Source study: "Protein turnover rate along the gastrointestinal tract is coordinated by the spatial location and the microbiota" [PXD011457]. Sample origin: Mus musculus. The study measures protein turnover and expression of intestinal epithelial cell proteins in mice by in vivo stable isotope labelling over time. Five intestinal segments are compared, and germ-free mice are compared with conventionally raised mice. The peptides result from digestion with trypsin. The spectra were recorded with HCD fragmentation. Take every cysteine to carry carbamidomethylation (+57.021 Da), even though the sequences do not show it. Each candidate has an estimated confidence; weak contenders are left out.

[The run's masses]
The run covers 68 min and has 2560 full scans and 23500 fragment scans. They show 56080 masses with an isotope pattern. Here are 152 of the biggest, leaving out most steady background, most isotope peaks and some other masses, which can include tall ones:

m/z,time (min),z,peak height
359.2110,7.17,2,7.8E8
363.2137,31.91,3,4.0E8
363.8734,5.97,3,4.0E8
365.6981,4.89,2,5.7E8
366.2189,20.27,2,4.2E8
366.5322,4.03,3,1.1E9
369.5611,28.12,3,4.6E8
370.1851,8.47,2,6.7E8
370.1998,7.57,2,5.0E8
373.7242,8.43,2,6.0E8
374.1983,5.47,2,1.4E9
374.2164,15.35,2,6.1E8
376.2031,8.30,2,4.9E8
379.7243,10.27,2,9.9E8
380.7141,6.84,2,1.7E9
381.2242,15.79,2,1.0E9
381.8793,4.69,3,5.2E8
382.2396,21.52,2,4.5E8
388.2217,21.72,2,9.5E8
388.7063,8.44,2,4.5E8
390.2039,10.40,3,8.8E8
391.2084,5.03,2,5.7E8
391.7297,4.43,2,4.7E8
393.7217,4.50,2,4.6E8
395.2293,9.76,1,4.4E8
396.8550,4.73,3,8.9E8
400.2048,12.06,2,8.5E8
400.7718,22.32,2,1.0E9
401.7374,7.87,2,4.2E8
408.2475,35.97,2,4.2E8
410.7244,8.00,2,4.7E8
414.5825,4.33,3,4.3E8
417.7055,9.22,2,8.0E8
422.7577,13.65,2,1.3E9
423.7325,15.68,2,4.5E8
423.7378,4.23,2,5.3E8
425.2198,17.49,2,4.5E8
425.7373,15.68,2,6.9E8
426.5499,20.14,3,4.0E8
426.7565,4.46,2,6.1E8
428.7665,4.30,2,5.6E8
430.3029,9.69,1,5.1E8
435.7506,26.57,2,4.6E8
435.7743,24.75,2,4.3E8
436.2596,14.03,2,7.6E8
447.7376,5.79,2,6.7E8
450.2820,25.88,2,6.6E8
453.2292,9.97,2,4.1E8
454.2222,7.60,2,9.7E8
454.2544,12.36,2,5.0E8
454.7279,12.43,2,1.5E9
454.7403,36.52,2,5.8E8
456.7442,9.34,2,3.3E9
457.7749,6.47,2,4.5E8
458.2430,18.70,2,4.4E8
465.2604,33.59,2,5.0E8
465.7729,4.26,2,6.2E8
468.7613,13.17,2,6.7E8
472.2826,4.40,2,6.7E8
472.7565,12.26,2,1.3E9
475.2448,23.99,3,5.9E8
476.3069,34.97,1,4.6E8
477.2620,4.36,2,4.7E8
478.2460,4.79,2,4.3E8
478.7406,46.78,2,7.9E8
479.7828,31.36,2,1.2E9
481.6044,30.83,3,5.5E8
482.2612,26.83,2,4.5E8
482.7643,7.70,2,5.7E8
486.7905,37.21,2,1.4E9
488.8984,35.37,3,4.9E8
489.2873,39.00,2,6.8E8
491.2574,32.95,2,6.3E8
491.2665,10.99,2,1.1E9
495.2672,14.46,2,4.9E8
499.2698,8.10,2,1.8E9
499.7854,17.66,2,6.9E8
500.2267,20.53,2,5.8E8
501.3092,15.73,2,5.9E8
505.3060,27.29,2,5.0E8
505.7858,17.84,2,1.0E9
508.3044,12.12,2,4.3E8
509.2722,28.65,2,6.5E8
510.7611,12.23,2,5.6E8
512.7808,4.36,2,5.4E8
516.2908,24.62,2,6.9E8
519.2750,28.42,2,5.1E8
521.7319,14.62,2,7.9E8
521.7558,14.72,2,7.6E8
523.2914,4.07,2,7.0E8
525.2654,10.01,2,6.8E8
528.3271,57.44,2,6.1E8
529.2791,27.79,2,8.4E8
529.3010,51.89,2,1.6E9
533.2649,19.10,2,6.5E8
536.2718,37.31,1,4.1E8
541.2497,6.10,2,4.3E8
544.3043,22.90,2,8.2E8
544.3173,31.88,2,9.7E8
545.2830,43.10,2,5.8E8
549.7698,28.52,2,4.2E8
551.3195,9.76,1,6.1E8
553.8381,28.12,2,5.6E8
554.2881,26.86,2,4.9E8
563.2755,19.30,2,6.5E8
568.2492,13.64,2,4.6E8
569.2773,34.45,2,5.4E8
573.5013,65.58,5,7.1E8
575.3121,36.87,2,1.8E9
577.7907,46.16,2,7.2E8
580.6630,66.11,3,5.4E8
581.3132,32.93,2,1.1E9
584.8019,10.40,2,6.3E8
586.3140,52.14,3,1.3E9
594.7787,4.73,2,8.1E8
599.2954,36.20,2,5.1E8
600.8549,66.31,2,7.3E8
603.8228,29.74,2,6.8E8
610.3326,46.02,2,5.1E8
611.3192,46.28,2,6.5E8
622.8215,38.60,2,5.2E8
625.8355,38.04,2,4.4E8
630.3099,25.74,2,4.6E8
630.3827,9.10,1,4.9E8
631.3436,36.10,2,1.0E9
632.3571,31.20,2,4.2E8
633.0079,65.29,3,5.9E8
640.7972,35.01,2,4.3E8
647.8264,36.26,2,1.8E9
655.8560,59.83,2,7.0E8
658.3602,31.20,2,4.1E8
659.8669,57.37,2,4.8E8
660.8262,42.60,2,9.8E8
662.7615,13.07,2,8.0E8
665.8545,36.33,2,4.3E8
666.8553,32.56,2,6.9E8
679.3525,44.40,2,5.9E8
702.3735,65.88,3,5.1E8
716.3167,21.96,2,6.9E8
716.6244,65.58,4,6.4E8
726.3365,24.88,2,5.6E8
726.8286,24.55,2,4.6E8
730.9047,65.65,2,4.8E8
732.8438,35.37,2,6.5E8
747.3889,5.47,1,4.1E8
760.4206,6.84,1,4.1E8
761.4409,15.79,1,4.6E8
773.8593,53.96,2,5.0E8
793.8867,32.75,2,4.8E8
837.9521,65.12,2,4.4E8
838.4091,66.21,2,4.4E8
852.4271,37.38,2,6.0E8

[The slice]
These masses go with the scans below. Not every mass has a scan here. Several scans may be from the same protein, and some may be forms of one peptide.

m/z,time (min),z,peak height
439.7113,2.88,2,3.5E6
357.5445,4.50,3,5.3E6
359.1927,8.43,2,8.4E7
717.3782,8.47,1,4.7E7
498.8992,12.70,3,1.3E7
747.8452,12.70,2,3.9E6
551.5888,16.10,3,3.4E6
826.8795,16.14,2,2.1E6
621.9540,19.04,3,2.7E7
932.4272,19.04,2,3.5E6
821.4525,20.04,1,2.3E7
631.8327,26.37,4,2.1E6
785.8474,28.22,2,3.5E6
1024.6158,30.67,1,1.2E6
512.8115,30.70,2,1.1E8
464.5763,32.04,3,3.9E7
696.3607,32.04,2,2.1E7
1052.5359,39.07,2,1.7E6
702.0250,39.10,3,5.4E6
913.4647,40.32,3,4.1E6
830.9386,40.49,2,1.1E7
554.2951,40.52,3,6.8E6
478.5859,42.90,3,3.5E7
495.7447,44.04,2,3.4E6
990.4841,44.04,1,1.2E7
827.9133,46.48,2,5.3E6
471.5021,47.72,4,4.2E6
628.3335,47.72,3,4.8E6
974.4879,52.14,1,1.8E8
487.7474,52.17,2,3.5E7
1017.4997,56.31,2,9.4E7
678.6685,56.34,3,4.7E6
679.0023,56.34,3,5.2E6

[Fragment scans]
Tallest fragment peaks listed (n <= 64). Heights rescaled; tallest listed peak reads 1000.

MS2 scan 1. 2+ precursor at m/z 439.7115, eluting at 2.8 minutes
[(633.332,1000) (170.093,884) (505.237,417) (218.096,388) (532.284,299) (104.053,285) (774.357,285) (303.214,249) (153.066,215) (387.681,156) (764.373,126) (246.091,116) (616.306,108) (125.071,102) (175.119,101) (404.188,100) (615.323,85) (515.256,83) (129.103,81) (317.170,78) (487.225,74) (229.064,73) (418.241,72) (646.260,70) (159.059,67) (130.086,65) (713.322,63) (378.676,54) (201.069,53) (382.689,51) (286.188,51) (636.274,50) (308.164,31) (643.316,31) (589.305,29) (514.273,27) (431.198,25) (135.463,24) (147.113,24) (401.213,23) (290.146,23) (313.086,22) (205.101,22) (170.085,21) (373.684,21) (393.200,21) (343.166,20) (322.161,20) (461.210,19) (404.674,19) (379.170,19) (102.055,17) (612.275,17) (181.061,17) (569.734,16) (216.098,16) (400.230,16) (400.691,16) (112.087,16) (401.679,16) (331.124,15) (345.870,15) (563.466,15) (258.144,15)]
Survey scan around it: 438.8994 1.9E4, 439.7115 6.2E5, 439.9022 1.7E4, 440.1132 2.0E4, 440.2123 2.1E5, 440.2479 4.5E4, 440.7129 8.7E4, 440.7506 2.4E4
What each peak is: Imm-M (104.05); Imm-R-NH3 (112.09); y1-H2O (129.10); y1-NH3 (130.09); y1 (147.11); int(TN) (216.10); a2 (218.10); b2-NH3 (229.06); b2 (246.09); y2-NH3 (286.19); y2 (303.21); y5-H2O(2+) (308.16); y5(2+) (317.17); int(TND) (331.12); y6-H2O(2+) (373.68); y6(2+) (382.69); y3-H2O (400.23); y3-NH3 (401.21); y3 (418.24); precursor-NH3(2+) (431.20); int(TNDR) (487.23); y4-H2O (514.27); y4-NH3 (515.26); y4 (532.28); y5-H2O (615.32); y5-NH3 (616.31); y5 (633.33); y6 (764.37)
Peptide call: NMTNDRK
Chance of being right: 0.99
Next best: none in contention
From: Protein-glutamine gamma-glutamyltransferase E (Tgm3, Q08189)

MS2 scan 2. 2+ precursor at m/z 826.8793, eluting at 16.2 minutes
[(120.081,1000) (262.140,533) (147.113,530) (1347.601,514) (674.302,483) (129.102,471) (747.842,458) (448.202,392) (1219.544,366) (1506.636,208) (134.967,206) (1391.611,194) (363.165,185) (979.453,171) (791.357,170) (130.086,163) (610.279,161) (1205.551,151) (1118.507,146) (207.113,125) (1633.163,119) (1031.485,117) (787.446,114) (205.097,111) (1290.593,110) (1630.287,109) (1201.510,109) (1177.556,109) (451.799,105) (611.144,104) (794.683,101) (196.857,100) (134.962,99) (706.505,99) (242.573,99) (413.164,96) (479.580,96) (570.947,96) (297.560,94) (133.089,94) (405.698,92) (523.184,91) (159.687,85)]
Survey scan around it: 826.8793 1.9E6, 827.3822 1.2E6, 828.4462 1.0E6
What each peak is: Imm-F (120.08); y1-H2O (129.10); y1-NH3 (130.09); y1 (147.11); int(FG) (205.10); y2 (262.14); b4 (363.17); int(PEGE) (413.16); y4 (448.20); y11(2+) (610.28); y6 (674.30); y14(2+) (747.84); y15(2+) (791.36); b10 (979.45); y9 (1031.49); y10 (1118.51); a12 (1177.56); b12 (1205.55); y11 (1219.54); y12 (1290.59); y13 (1347.60); b14 (1391.61); b15 (1506.64)
Peptide call: ASFGATSSRNPEGEDK
Chance of being right: 0.99
Next best: none in contention
From: Protein-glutamine gamma-glutamyltransferase E (Tgm3, Q08189)

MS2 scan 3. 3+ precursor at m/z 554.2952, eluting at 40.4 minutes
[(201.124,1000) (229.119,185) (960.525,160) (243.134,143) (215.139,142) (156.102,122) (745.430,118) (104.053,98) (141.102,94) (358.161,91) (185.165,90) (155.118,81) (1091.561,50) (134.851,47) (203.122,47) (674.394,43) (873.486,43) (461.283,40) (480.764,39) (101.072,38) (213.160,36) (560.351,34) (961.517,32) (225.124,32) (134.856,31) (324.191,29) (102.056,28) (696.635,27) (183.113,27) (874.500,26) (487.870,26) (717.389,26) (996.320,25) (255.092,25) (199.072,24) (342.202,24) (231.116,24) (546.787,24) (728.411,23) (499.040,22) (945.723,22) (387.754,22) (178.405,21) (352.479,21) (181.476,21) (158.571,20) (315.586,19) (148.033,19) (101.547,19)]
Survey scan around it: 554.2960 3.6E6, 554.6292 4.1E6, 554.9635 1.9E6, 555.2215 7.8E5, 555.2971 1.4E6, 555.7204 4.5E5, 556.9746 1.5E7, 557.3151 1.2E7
What each peak is: Imm-Q (101.07); Imm-E (102.06); Imm-M (104.05); int(LV-CO) (185.17); a2 (201.12); int(VM-CO) (203.12); int(LV) (213.16); int(IE-CO) (215.14); int(IE-H2O) (225.12); b2 (229.12); int(VM) (231.12); int(IE) (243.13); int(ELV-H2O) (324.19); int(ELV) (342.20); b3 (358.16); y4 (461.28); y9(2+) (480.76); y5 (560.35); y6 (674.39); y7-NH3 (728.41); y7 (745.43); y8 (873.49); y9 (960.53); y10 (1091.56)
Peptide call: DIELVMSQANVSRAK
Chance of being right: 0.99
Next best: none in contention
From: Nascent polypeptide-associated complex subunit alpha (Naca, Q60817)

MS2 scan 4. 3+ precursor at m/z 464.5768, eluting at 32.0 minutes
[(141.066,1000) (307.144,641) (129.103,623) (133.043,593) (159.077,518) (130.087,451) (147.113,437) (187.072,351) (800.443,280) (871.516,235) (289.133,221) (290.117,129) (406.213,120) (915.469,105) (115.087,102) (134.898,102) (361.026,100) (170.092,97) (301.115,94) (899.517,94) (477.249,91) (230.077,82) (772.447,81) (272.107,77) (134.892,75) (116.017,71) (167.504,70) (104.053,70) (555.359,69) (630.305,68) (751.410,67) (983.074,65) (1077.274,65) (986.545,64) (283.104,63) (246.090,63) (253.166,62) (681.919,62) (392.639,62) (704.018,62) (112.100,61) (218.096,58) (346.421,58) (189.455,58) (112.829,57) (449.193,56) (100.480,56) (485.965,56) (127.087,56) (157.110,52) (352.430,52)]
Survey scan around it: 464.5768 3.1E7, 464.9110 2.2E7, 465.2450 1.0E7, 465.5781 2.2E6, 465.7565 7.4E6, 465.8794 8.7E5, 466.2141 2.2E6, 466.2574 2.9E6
What each peak is: Imm-M (104.05); y1-H2O (129.10); y1-NH3 (130.09); Imm-C(cam) (133.04); y1 (147.11); a2 (159.08); b2 (187.07); b3-H2O (283.10); y2-H2O (289.13); y2-NH3 (290.12); b3 (301.12); y2 (307.14); y3 (406.21); y4 (477.25); b8 (915.47)
Peptide call: ADNMIRITAVCK
Chance of being right: 0.99
Next best: none in contention
From: Protein-glutamine gamma-glutamyltransferase E (Tgm3, Q08189)

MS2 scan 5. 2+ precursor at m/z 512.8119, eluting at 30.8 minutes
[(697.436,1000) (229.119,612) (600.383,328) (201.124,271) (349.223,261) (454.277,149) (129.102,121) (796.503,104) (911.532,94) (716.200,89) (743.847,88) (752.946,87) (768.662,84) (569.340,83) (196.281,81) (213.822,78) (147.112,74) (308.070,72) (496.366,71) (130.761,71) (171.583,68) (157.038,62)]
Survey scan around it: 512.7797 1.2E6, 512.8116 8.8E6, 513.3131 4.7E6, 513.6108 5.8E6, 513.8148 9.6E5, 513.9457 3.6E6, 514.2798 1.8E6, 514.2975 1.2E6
What each peak is: y1-H2O (129.10); y1 (147.11); a2 (201.12); b2 (229.12); y6(2+) (349.22); int(PSLR) (454.28); y5 (600.38); y6 (697.44); y7 (796.50); y8 (911.53)
Peptide call: IDVPSLRPK
Chance of being right: 0.99
Next best: none in contention
From: Protein-glutamine gamma-glutamyltransferase E (Tgm3, Q08189)

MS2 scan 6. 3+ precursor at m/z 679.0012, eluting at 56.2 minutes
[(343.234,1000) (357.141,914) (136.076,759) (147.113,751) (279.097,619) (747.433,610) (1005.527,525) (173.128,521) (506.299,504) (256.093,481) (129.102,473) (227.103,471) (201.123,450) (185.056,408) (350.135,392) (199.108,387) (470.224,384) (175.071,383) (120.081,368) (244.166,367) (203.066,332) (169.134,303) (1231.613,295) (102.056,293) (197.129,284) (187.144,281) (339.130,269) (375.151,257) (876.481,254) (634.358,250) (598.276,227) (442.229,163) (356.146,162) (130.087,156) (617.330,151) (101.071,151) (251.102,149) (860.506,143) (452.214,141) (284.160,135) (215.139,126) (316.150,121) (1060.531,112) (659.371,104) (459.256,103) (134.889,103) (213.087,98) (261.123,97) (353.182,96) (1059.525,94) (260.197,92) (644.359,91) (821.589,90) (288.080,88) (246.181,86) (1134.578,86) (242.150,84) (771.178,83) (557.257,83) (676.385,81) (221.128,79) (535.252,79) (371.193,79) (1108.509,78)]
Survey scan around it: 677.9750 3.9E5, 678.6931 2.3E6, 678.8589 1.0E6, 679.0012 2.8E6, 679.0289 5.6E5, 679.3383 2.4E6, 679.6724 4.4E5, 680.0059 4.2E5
What each peak is: Imm-Q (101.07); Imm-E (102.06); y1-H2O (129.10); y1-NH3 (130.09); Imm-Y (136.08); y1 (147.11); int(PV-CO) (169.13); int(IS-CO) (173.13); a2 (175.07); b2-H2O (185.06); int(TI-CO) (187.14); int(PV) (197.13); int(PE-CO) (199.11); int(IS) (201.12); b2 (203.07); int(DP) (213.09); int(TI) (215.14); int(PE) (227.10); int(IQ) (242.15); y2 (246.18); b3-H2O (256.09); int(YP) (261.12); int(SLD) (316.15); y3 (343.23); int(EIQ-H2O) (353.18); int(PEE) (356.15); b4-H2O (357.14); int(EIQ) (371.19); b4 (375.15); b5-H2O (470.22); y4 (506.30); b6-H2O (557.26); int(PEEEI) (598.28); y5-NH3 (617.33); y5 (634.36); y6 (747.43); y7 (876.48); y8 (1005.53); y9 (1134.58); y10 (1231.61)
Peptide call: DSATISLDPEEEIQYPVK via the M+1 peak
Chance of being right: 0.99
Next best: none in contention
From: Protein-glutamine gamma-glutamyltransferase E (Tgm3, Q08189)

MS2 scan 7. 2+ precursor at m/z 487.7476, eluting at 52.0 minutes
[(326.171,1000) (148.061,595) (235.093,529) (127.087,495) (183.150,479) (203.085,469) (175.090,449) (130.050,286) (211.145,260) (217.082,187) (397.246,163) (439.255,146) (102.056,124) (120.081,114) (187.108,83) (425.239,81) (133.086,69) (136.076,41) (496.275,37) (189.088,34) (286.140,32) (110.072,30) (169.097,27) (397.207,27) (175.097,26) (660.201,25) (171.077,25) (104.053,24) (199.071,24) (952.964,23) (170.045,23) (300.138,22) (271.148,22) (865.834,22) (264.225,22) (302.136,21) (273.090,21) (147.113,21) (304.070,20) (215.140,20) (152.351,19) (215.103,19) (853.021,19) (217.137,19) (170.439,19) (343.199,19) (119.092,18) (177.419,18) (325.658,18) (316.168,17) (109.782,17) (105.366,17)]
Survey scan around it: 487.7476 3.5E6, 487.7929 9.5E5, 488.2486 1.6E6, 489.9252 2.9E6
What each peak is: Imm-E (102.06); Imm-M (104.05); y1-H2O (130.05); y1 (148.06); int(VS-H2O) (169.10); a2 (175.09); int(LP-CO) (183.15); int(VS) (187.11); b2 (203.09); int(LP) (211.15); int(DV) (215.10); y2-H2O (217.08); y2 (235.09); int(DVS) (302.14); b3 (316.17); int(PID) (326.17); int(PIDV) (425.24); int(LPID) (439.26)
Peptide call: AMLPIDVSE
Chance of being right: 0.90
Next best: none in contention
From: Protein-glutamine gamma-glutamyltransferase E (Tgm3, Q08189)

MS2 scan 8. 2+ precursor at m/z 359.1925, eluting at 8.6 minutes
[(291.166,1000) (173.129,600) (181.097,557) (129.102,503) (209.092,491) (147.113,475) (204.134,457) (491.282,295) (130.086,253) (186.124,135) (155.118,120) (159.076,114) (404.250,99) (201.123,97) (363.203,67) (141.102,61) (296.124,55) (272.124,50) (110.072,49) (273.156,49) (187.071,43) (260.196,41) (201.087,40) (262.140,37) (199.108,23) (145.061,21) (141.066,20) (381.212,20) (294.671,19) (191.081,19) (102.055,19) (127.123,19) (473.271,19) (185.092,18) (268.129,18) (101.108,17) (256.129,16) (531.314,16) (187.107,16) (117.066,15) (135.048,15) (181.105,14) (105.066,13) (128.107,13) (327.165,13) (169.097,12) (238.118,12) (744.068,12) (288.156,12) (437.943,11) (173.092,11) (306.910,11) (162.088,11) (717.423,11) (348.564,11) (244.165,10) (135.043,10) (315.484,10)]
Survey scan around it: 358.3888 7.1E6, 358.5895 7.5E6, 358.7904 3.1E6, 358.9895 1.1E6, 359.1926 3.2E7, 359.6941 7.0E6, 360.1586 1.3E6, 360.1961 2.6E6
What each peak is: Imm-K (101.11); a1 (102.06); int(SG-CO) (117.07); y1-H2O (129.10); y1-NH3 (130.09); int(SG) (145.06); y1 (147.11); int(SI-CO) (173.13); int(PS) (185.09); y2-H2O (186.12); y2-NH3 (187.11); a2 (199.11); int(SI) (201.12); y2 (204.13); b2-H2O (209.09); y3-H2O (273.16); int(SIS) (288.16); y3 (291.17); y6(2+) (294.67); b3-H2O (296.12); y4 (404.25); y5-H2O (473.27); y5 (491.28)
Peptide call: EPSISGK
Chance of being right: 0.99
Next best: none in contention
From: Protein-glutamine gamma-glutamyltransferase E (Tgm3, Q08189)

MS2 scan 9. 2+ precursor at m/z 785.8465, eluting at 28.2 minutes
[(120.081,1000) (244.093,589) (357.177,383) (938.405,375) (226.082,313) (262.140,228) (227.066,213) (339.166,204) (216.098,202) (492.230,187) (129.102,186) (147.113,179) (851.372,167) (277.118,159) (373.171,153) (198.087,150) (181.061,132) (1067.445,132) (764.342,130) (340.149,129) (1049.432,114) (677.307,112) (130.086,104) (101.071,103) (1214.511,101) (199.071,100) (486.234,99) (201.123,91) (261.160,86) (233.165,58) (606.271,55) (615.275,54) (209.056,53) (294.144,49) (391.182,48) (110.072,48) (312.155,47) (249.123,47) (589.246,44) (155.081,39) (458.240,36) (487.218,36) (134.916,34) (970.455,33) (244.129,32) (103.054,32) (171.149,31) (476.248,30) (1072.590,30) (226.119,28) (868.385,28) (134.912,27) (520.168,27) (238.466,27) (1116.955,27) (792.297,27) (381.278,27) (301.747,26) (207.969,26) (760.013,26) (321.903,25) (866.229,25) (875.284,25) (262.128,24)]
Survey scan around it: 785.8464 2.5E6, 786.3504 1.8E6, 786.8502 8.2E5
What each peak is: a1 (101.07); Imm-F (120.08); y1-H2O (129.10); y1-NH3 (130.09); y1 (147.11); a2 (216.10); b2-H2O (226.08); b2-NH3 (227.07); int(LF-CO) (233.17); b2 (244.09); y2-H2O (244.13); int(FE-CO) (249.12); int(LF) (261.16); y2 (262.14); int(FE) (277.12); b3-H2O (339.17); b3-NH3 (340.15); b3 (357.18); y3-H2O (373.17); y3 (391.18); b4-H2O (486.23); b4-NH3 (487.22); y4 (492.23); y5-NH3 (589.25); y5 (606.27); b5-H2O (615.28); y6 (677.31); y7 (764.34); y8 (851.37); y9 (938.41); y10-H2O (1049.43); y10 (1067.45); y11 (1214.51)
Peptide call: QDLFESSSANTEDK
Chance of being right: 0.99
Next best: none in contention
From: Serine/threonine-protein phosphatase 6 regulatory subunit 3 (Ppp6r3, Q922D4)

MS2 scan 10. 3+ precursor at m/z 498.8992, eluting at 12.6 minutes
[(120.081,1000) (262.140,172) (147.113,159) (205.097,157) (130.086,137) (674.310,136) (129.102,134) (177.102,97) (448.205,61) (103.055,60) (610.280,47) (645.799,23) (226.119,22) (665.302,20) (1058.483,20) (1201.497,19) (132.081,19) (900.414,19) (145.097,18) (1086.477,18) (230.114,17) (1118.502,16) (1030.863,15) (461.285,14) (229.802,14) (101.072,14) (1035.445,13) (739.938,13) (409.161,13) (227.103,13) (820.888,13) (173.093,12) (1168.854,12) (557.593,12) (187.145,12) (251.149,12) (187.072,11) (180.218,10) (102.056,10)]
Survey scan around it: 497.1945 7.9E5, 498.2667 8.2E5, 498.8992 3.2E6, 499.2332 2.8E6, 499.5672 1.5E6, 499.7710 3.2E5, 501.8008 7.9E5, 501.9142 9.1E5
Against scan 2, the neutral mass is about 158.07 Da lighter. The peaks in common include that scan's y1, y2, y4, y10 and y11(2+). Moved by the same mass: that scan's b4 to 205.10 (b2 here).
What each peak is: Imm-E (102.06); Imm-F (120.08); y1-H2O (129.10); y1-NH3 (130.09); int(AT-CO) (145.10); y1 (147.11); int(AT) (173.09); a2 (177.10); int(EG) (187.07); b2 (205.10); int(PE) (227.10); int(GAT) (230.11); y2 (262.14); y4 (448.21); y11(2+) (610.28); y12(2+) (645.80); y13-H2O(2+) (665.30); y10 (1118.50)
Peptide call: FGATSSRNPEGEDK
Chance of being right: 0.99
Next best: none in contention
From: Protein-glutamine gamma-glutamyltransferase E (Tgm3, Q08189)

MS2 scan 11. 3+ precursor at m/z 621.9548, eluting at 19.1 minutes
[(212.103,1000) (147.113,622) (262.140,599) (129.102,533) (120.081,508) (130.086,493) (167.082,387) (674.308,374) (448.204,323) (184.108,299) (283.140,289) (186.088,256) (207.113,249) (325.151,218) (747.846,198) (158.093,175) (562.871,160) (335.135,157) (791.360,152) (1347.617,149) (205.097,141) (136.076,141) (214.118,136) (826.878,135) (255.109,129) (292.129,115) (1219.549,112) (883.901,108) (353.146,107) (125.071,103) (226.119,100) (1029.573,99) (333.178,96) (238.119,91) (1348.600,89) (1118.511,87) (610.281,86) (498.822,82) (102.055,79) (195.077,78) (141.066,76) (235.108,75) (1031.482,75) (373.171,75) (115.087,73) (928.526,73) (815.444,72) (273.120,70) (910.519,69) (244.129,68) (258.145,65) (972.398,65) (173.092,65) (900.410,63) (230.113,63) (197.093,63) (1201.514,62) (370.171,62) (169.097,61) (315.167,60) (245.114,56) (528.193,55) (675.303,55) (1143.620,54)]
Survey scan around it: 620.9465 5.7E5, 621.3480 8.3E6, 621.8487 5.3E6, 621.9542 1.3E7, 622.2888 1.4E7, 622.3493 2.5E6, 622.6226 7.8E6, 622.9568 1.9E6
Compared with scan 2, the neutral mass is about 211.10 Da heavier. Shared peaks include that scan's y4, y9, y10, y11, y11(2+), y13, y14(2+) and y15(2+).
What each peak is: Imm-E (102.06); Imm-F (120.08); y1-H2O (129.10); y1-NH3 (130.09); y1 (147.11); int(NA-CO) (158.09); int(AT) (173.09); a2 (184.11); int(NA) (186.09); b2-NH3 (195.08); int(FG) (205.10); int(SF-CO) (207.11); b2 (212.10); int(GAT) (230.11); int(SF) (235.11); y2-H2O (244.13); y2-NH3 (245.11); int(NAS-H2O) (255.11); y2 (262.14); int(NAS) (273.12); b3 (283.14); int(SFG) (292.13); b4-NH3 (353.15); b4 (370.17); y3-H2O (373.17); y4 (448.20); int(PEGED) (528.19); y11(2+) (610.28); y14(2+) (747.85); y15(2+) (791.36); y16(2+) (826.88); y17(2+) (883.90); y9 (1031.48); y10 (1118.51); y11 (1219.55); y13 (1347.62)
Peptide call: PNASFGATSSRNPEGEDK
Chance of being right: 0.99
Next best: none in contention
From: Protein-glutamine gamma-glutamyltransferase E (Tgm3, Q08189)

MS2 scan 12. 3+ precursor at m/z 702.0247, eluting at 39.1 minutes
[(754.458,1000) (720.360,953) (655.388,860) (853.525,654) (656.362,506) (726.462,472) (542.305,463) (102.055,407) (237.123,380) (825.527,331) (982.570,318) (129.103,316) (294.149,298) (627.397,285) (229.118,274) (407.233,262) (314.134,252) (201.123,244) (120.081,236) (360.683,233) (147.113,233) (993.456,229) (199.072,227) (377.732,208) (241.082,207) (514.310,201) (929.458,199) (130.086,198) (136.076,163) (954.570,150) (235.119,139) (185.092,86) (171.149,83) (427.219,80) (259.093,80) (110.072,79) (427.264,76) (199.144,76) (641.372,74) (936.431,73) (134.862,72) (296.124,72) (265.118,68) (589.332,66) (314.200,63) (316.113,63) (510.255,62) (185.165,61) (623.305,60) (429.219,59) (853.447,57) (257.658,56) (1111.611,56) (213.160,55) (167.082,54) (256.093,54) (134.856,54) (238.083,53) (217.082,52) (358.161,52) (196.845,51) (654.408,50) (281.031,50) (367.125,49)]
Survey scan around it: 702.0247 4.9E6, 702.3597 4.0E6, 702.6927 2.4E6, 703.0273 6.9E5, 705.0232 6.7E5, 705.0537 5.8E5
What each peak is: Imm-E (102.06); y1-H2O (129.10); y1-NH3 (130.09); y1 (147.11); int(PS-H2O) (167.08); int(VV-CO) (171.15); int(PS) (185.09); int(IV-CO) (185.17); int(SE-H2O) (199.07); int(VV) (199.14); int(VE-CO) (201.12); int(IV) (213.16); int(SE) (217.08); int(VE) (229.12); int(EE-H2O) (241.08); int(EE) (259.09); y2 (294.15); int(SEP-H2O) (296.12); int(SEP) (314.13); int(EEG) (316.11); int(VEE) (358.16); y6(2+) (360.68); b7(2+) (377.73); y3 (407.23); int(PSEL) (427.22); b8(2+) (427.26); b4 (429.22); a5 (514.31); b5 (542.31); y5 (623.31); a6 (627.40); b6 (655.39); y6-CH4SO (656.36); y6 (720.36); a7 (726.46); b7 (754.46); a8 (825.53); b8 (853.53); y9-CH4SO (929.46); y8 (936.43); a9 (954.57); b9 (982.57); y9 (993.46); b10 (1111.61)
Peptide call: GRSQLIVVEEGSEPSELM(ox)K
Chance of being right: 0.99
Next best: none in contention
From: Scinderin (Scin, Q60604)

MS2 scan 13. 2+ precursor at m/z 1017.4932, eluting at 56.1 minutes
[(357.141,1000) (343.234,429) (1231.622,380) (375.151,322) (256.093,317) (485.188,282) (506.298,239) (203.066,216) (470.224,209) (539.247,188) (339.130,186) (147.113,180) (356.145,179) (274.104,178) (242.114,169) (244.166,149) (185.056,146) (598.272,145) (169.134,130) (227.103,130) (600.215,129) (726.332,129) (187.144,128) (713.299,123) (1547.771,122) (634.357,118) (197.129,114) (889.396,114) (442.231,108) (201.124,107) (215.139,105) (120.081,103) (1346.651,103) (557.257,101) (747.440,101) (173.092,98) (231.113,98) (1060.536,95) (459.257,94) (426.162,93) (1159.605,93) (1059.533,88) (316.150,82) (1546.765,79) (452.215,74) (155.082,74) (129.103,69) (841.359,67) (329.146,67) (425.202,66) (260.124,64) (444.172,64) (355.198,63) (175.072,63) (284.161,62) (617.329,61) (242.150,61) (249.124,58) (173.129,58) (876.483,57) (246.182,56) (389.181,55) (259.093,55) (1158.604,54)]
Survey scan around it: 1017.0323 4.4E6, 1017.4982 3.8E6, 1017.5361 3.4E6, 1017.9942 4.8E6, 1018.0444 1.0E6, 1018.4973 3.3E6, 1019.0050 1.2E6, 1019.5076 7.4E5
What each peak is: y1-H2O (129.10); y1 (147.11); int(AT-H2O) (155.08); int(PV-CO) (169.13); int(AT) (173.09); int(IS-CO) (173.13); a2 (175.07); b2-H2O (185.06); int(TI-CO) (187.14); int(PV) (197.13); int(IS) (201.12); b2 (203.07); int(TI) (215.14); int(PE) (227.10); int(SAT-H2O) (242.11); int(IQ) (242.15); y2 (246.18); b3-H2O (256.09); int(EE) (259.09); int(SAT) (260.12); b3 (274.10); int(SLD) (316.15); y3 (343.23); int(PEE) (356.15); b4-H2O (357.14); b4 (375.15); int(QYP) (389.18); b5-H2O (470.22); int(PEEE) (485.19); y4 (506.30); b6-H2O (557.26); int(PEEEI) (598.27); y5-NH3 (617.33); y5 (634.36); int(PEEEIQ) (726.33); y6 (747.44); y7 (876.48); y10 (1231.62); y11 (1346.65); y13 (1546.77); y13 13C (1547.77)
Peptide call: DSATISLDPEEEIQYPVK
Chance of being right: 0.90
Next best: none in contention
From: Protein-glutamine gamma-glutamyltransferase E (Tgm3, Q08189)

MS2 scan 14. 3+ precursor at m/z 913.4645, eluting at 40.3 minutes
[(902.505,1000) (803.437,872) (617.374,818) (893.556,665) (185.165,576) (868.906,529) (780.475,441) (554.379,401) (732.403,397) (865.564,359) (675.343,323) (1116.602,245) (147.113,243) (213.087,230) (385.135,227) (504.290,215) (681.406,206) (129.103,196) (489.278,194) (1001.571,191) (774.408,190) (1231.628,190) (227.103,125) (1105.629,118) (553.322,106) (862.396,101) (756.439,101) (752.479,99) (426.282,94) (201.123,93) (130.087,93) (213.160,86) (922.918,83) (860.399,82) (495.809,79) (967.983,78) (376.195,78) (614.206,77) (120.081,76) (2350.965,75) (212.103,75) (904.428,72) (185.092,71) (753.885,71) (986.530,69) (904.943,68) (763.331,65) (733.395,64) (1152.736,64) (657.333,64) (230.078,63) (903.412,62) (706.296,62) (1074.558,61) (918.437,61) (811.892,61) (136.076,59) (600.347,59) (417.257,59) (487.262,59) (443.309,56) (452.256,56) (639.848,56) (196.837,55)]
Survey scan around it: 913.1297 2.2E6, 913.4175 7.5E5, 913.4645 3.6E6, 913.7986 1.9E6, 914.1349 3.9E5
What each peak is: y1-H2O (129.10); y1-NH3 (130.09); y1 (147.11); int(PD-CO) (185.09); a2 (185.17); int(IS) (201.12); int(PD) (213.09); b2 (213.16); int(PE) (227.10); int(DN) (230.08); int(PDGD) (385.14); y3 (417.26); b4 (426.28); y4-NH3 (487.26); b9(2+) (495.81); y4 (504.29); b10(2+) (553.32); b5 (554.38); y5-NH3 (600.35); int(PDGDND) (614.21); y5 (617.37); y6 (732.40); a7 (752.48); b14(2+) (753.89); b7 (780.48); y7 (803.44); b16-NH3(2+) (860.40); a8 (865.56); b16(2+) (868.91); b8 (893.56); y8 (902.51); b17(2+) (918.44); y17(2+) (922.92); b18(2+) (967.98); y9 (1001.57); b10 (1105.63); y10 (1116.60); y11 (1231.63)
Peptide call: VLGRKPELPDGDNDDDVVADISNRK via the M+1 peak
Chance of being right: 0.99
Next best: none in contention
From: Scinderin (Scin, Q60604)

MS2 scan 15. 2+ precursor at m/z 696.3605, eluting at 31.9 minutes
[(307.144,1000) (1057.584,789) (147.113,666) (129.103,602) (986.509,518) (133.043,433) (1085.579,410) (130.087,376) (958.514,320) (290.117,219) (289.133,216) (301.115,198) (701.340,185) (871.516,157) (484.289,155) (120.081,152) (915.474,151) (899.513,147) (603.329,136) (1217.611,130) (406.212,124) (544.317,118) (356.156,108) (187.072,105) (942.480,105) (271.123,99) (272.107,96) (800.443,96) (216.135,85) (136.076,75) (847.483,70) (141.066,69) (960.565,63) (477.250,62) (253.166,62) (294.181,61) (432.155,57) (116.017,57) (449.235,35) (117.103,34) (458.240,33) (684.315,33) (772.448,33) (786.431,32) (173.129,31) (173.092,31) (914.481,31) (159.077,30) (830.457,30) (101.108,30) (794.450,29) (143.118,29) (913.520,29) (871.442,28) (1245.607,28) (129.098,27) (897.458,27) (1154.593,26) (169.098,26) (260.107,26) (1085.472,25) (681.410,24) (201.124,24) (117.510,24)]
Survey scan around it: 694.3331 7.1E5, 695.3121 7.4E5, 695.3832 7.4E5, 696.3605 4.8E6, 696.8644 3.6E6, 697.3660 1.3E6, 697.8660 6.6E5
Same neutral mass as scan 4, at another charge and at about the same time. Recurring here: that scan's b2, b3, b8, y1, y2, y3 and y4.
What each peak is: Imm-K (101.11); y1-H2O (129.10); y1-NH3 (130.09); Imm-C(cam) (133.04); y1 (147.11); a2 (159.08); int(TA) (173.09); b2 (187.07); int(VC) (260.11); y2-H2O (289.13); y2-NH3 (290.12); b3 (301.12); y2 (307.14); y3 (406.21); b4 (432.16); b8-H2O(2+) (449.24); b8(2+) (458.24); y4 (477.25); y10(2+) (603.33); b6-NH3 (684.32); b6 (701.34); y7-NH3 (830.46); y7 (847.48); b8-H2O (897.46); b8 (915.47); a9 (958.51); y8 (960.57); b9 (986.51); a10 (1057.58); b10 (1085.58); a11 (1217.61); b11 (1245.61)
Peptide call: ADNMIRITAVCK
Chance of being right: 0.99
Next best: none in contention
From: Protein-glutamine gamma-glutamyltransferase E (Tgm3, Q08189)

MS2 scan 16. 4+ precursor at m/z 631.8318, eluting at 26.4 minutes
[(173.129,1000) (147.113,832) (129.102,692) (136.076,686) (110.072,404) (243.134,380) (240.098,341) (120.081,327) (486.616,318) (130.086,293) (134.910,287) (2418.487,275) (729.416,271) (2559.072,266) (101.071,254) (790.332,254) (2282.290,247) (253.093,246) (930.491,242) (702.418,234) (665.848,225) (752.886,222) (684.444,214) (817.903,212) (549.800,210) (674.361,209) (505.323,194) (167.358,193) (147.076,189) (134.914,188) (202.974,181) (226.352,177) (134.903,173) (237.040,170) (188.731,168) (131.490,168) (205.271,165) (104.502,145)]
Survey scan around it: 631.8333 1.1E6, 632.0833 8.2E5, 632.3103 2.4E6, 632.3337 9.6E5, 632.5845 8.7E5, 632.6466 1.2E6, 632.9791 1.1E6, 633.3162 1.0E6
What each peak is: -
Peptide call: none found

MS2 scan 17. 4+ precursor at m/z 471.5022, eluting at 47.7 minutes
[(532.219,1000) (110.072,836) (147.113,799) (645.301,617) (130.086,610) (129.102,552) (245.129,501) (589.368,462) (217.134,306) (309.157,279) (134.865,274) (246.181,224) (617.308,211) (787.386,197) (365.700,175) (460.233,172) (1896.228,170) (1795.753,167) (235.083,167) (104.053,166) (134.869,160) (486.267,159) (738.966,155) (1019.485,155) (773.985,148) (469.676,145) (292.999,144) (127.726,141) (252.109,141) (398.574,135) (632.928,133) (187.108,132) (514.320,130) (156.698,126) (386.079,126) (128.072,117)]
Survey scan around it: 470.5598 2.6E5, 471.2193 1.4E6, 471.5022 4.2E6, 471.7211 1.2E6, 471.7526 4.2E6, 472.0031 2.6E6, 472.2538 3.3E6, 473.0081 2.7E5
What each peak is: Imm-M (104.05); Imm-H (110.07); y1-H2O (129.10); y1-NH3 (130.09); y1 (147.11); int(PF-CO) (217.13); int(PF) (245.13); y2 (246.18); int(NH) (252.11); b4 (532.22); y5 (589.37); a5 (617.31); b5 (645.30)
Peptide call: MERDILADVNHPFVVK
Chance of being right: 0.90
Next best: none in contention
From: Ribosomal protein S6 kinase alpha-1 (Rps6ka1, P18653)

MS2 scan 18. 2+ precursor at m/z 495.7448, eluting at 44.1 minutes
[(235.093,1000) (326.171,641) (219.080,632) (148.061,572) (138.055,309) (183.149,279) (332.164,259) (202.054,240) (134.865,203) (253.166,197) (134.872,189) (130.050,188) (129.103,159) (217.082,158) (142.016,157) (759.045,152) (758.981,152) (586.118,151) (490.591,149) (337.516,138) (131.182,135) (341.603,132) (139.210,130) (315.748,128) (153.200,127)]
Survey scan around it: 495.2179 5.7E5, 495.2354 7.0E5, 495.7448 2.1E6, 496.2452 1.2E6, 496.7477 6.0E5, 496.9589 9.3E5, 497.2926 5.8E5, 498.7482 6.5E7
Compared with scan 7, the neutral mass is about 15.99 Da heavier. The peaks in common include scan 7's y1 and y2. Shifted by that mass: that scan's b2 to 219.08, b3 to 332.16.
What each peak is: y1-H2O (130.05); y1 (148.06); y2-H2O (217.08); b2 (219.08); y2 (235.09); int(PID) (326.17); b3 (332.16)
Peptide call: AM(ox)LPIDVSE
Chance of being right: 0.99
Next best: none in contention
From: Protein-glutamine gamma-glutamyltransferase E (Tgm3, Q08189)

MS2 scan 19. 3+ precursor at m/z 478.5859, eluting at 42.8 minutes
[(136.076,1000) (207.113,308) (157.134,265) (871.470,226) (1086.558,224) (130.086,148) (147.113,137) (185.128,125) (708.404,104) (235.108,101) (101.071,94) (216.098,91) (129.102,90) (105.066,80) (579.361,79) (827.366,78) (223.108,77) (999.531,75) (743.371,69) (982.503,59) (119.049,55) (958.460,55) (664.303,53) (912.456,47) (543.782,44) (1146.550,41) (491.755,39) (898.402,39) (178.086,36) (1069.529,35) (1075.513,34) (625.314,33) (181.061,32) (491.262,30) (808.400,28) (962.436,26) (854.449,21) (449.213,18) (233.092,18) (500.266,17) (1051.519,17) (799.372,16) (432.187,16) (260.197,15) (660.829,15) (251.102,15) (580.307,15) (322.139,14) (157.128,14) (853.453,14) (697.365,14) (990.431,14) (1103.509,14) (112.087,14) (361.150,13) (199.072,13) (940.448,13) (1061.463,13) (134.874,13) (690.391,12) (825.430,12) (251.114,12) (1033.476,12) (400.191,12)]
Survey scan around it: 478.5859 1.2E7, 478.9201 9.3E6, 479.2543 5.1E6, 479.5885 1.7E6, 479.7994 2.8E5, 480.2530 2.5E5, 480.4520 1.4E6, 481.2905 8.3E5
What each peak is: Imm-Q (101.07); Imm-R-NH3 (112.09); y1-H2O (129.10); y1-NH3 (130.09); Imm-Y (136.08); y1 (147.11); a2 (157.13); b2 (185.13); int(AY-CO) (207.11); int(SQ) (216.10); int(YS-CO) (223.11); int(YS-H2O) (233.09); int(AY) (235.11); int(YS) (251.10); y2 (260.20); int(AYS) (322.14); int(YER) (449.21); y7-H2O(2+) (491.26); y7-NH3(2+) (491.76); y7(2+) (500.27); y8(2+) (543.78); y4 (579.36); y9(2+) (625.31); y10(2+) (660.83); y5-H2O (690.39); y5 (708.40); y6-H2O (853.45); y6-NH3 (854.45); y6 (871.47); y7-NH3 (982.50); y7 (999.53); y8-NH3 (1069.53); y8 (1086.56)
Peptide call: IAYSQYERYLK
Chance of being right: 0.99
Next best: none in contention
From: Protein-glutamine gamma-glutamyltransferase E (Tgm3, Q08189)

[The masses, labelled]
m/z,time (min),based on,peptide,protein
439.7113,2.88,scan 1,NMTNDRK,Tgm3
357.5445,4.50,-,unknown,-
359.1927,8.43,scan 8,EPSISGK,Tgm3
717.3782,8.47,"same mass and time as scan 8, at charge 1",EPSISGK,Tgm3
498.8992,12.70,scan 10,FGATSSRNPEGEDK,Tgm3
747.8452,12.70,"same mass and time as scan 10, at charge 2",FGATSSRNPEGEDK,Tgm3
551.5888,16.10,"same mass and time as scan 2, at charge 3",ASFGATSSRNPEGEDK,Tgm3
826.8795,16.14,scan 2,ASFGATSSRNPEGEDK,Tgm3
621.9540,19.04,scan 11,PNASFGATSSRNPEGEDK,Tgm3
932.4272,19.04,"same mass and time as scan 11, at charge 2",PNASFGATSSRNPEGEDK,Tgm3
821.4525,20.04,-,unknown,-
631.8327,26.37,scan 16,unknown,-
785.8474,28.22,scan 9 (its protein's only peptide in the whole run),QDLFESSSANTEDK,Ppp6r3 (rests on one peptide)
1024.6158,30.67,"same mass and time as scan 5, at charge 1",IDVPSLRPK,Tgm3
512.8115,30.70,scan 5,IDVPSLRPK,Tgm3
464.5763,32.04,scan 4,ADNMIRITAVCK,Tgm3
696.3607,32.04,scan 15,ADNMIRITAVCK,Tgm3
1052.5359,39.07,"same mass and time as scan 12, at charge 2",GRSQLIVVEEGSEPSELM(ox)K,Scin
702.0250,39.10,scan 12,GRSQLIVVEEGSEPSELM(ox)K,Scin
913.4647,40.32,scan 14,VLGRKPELPDGDNDDDVVADISNRK via the M+1 peak,Scin
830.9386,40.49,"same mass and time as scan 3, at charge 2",DIELVMSQANVSRAK,Naca
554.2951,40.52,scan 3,DIELVMSQANVSRAK,Naca
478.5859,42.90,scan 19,IAYSQYERYLK,Tgm3
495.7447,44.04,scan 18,AM(ox)LPIDVSE,Tgm3
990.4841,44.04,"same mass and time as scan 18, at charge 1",AM(ox)LPIDVSE,Tgm3
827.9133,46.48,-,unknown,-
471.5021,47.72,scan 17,MERDILADVNHPFVVK,Rps6ka1
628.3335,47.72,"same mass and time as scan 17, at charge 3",MERDILADVNHPFVVK,Rps6ka1
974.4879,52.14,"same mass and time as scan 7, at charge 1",AMLPIDVSE,Tgm3
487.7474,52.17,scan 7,AMLPIDVSE,Tgm3
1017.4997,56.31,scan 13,DSATISLDPEEEIQYPVK,Tgm3
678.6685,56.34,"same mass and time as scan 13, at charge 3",DSATISLDPEEEIQYPVK,Tgm3
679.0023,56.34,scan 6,DSATISLDPEEEIQYPVK via the M+1 peak,Tgm3

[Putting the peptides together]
- Scans 1, 2, 4, 5, 6, 7, 8, 10, 11, 13, 15, 18 and 19: 10 peptides of Protein-glutamine gamma-glutamyltransferase E (Tgm3, Q08189). These scans cover residues 462-486, 507-513, 537-577, 644-652 and 685-693 of its 693 residues.
- Scans 12 and 14: 2 peptides of Scinderin (Scin, Q60604). These scans cover residues 204-247 of its 715 residues.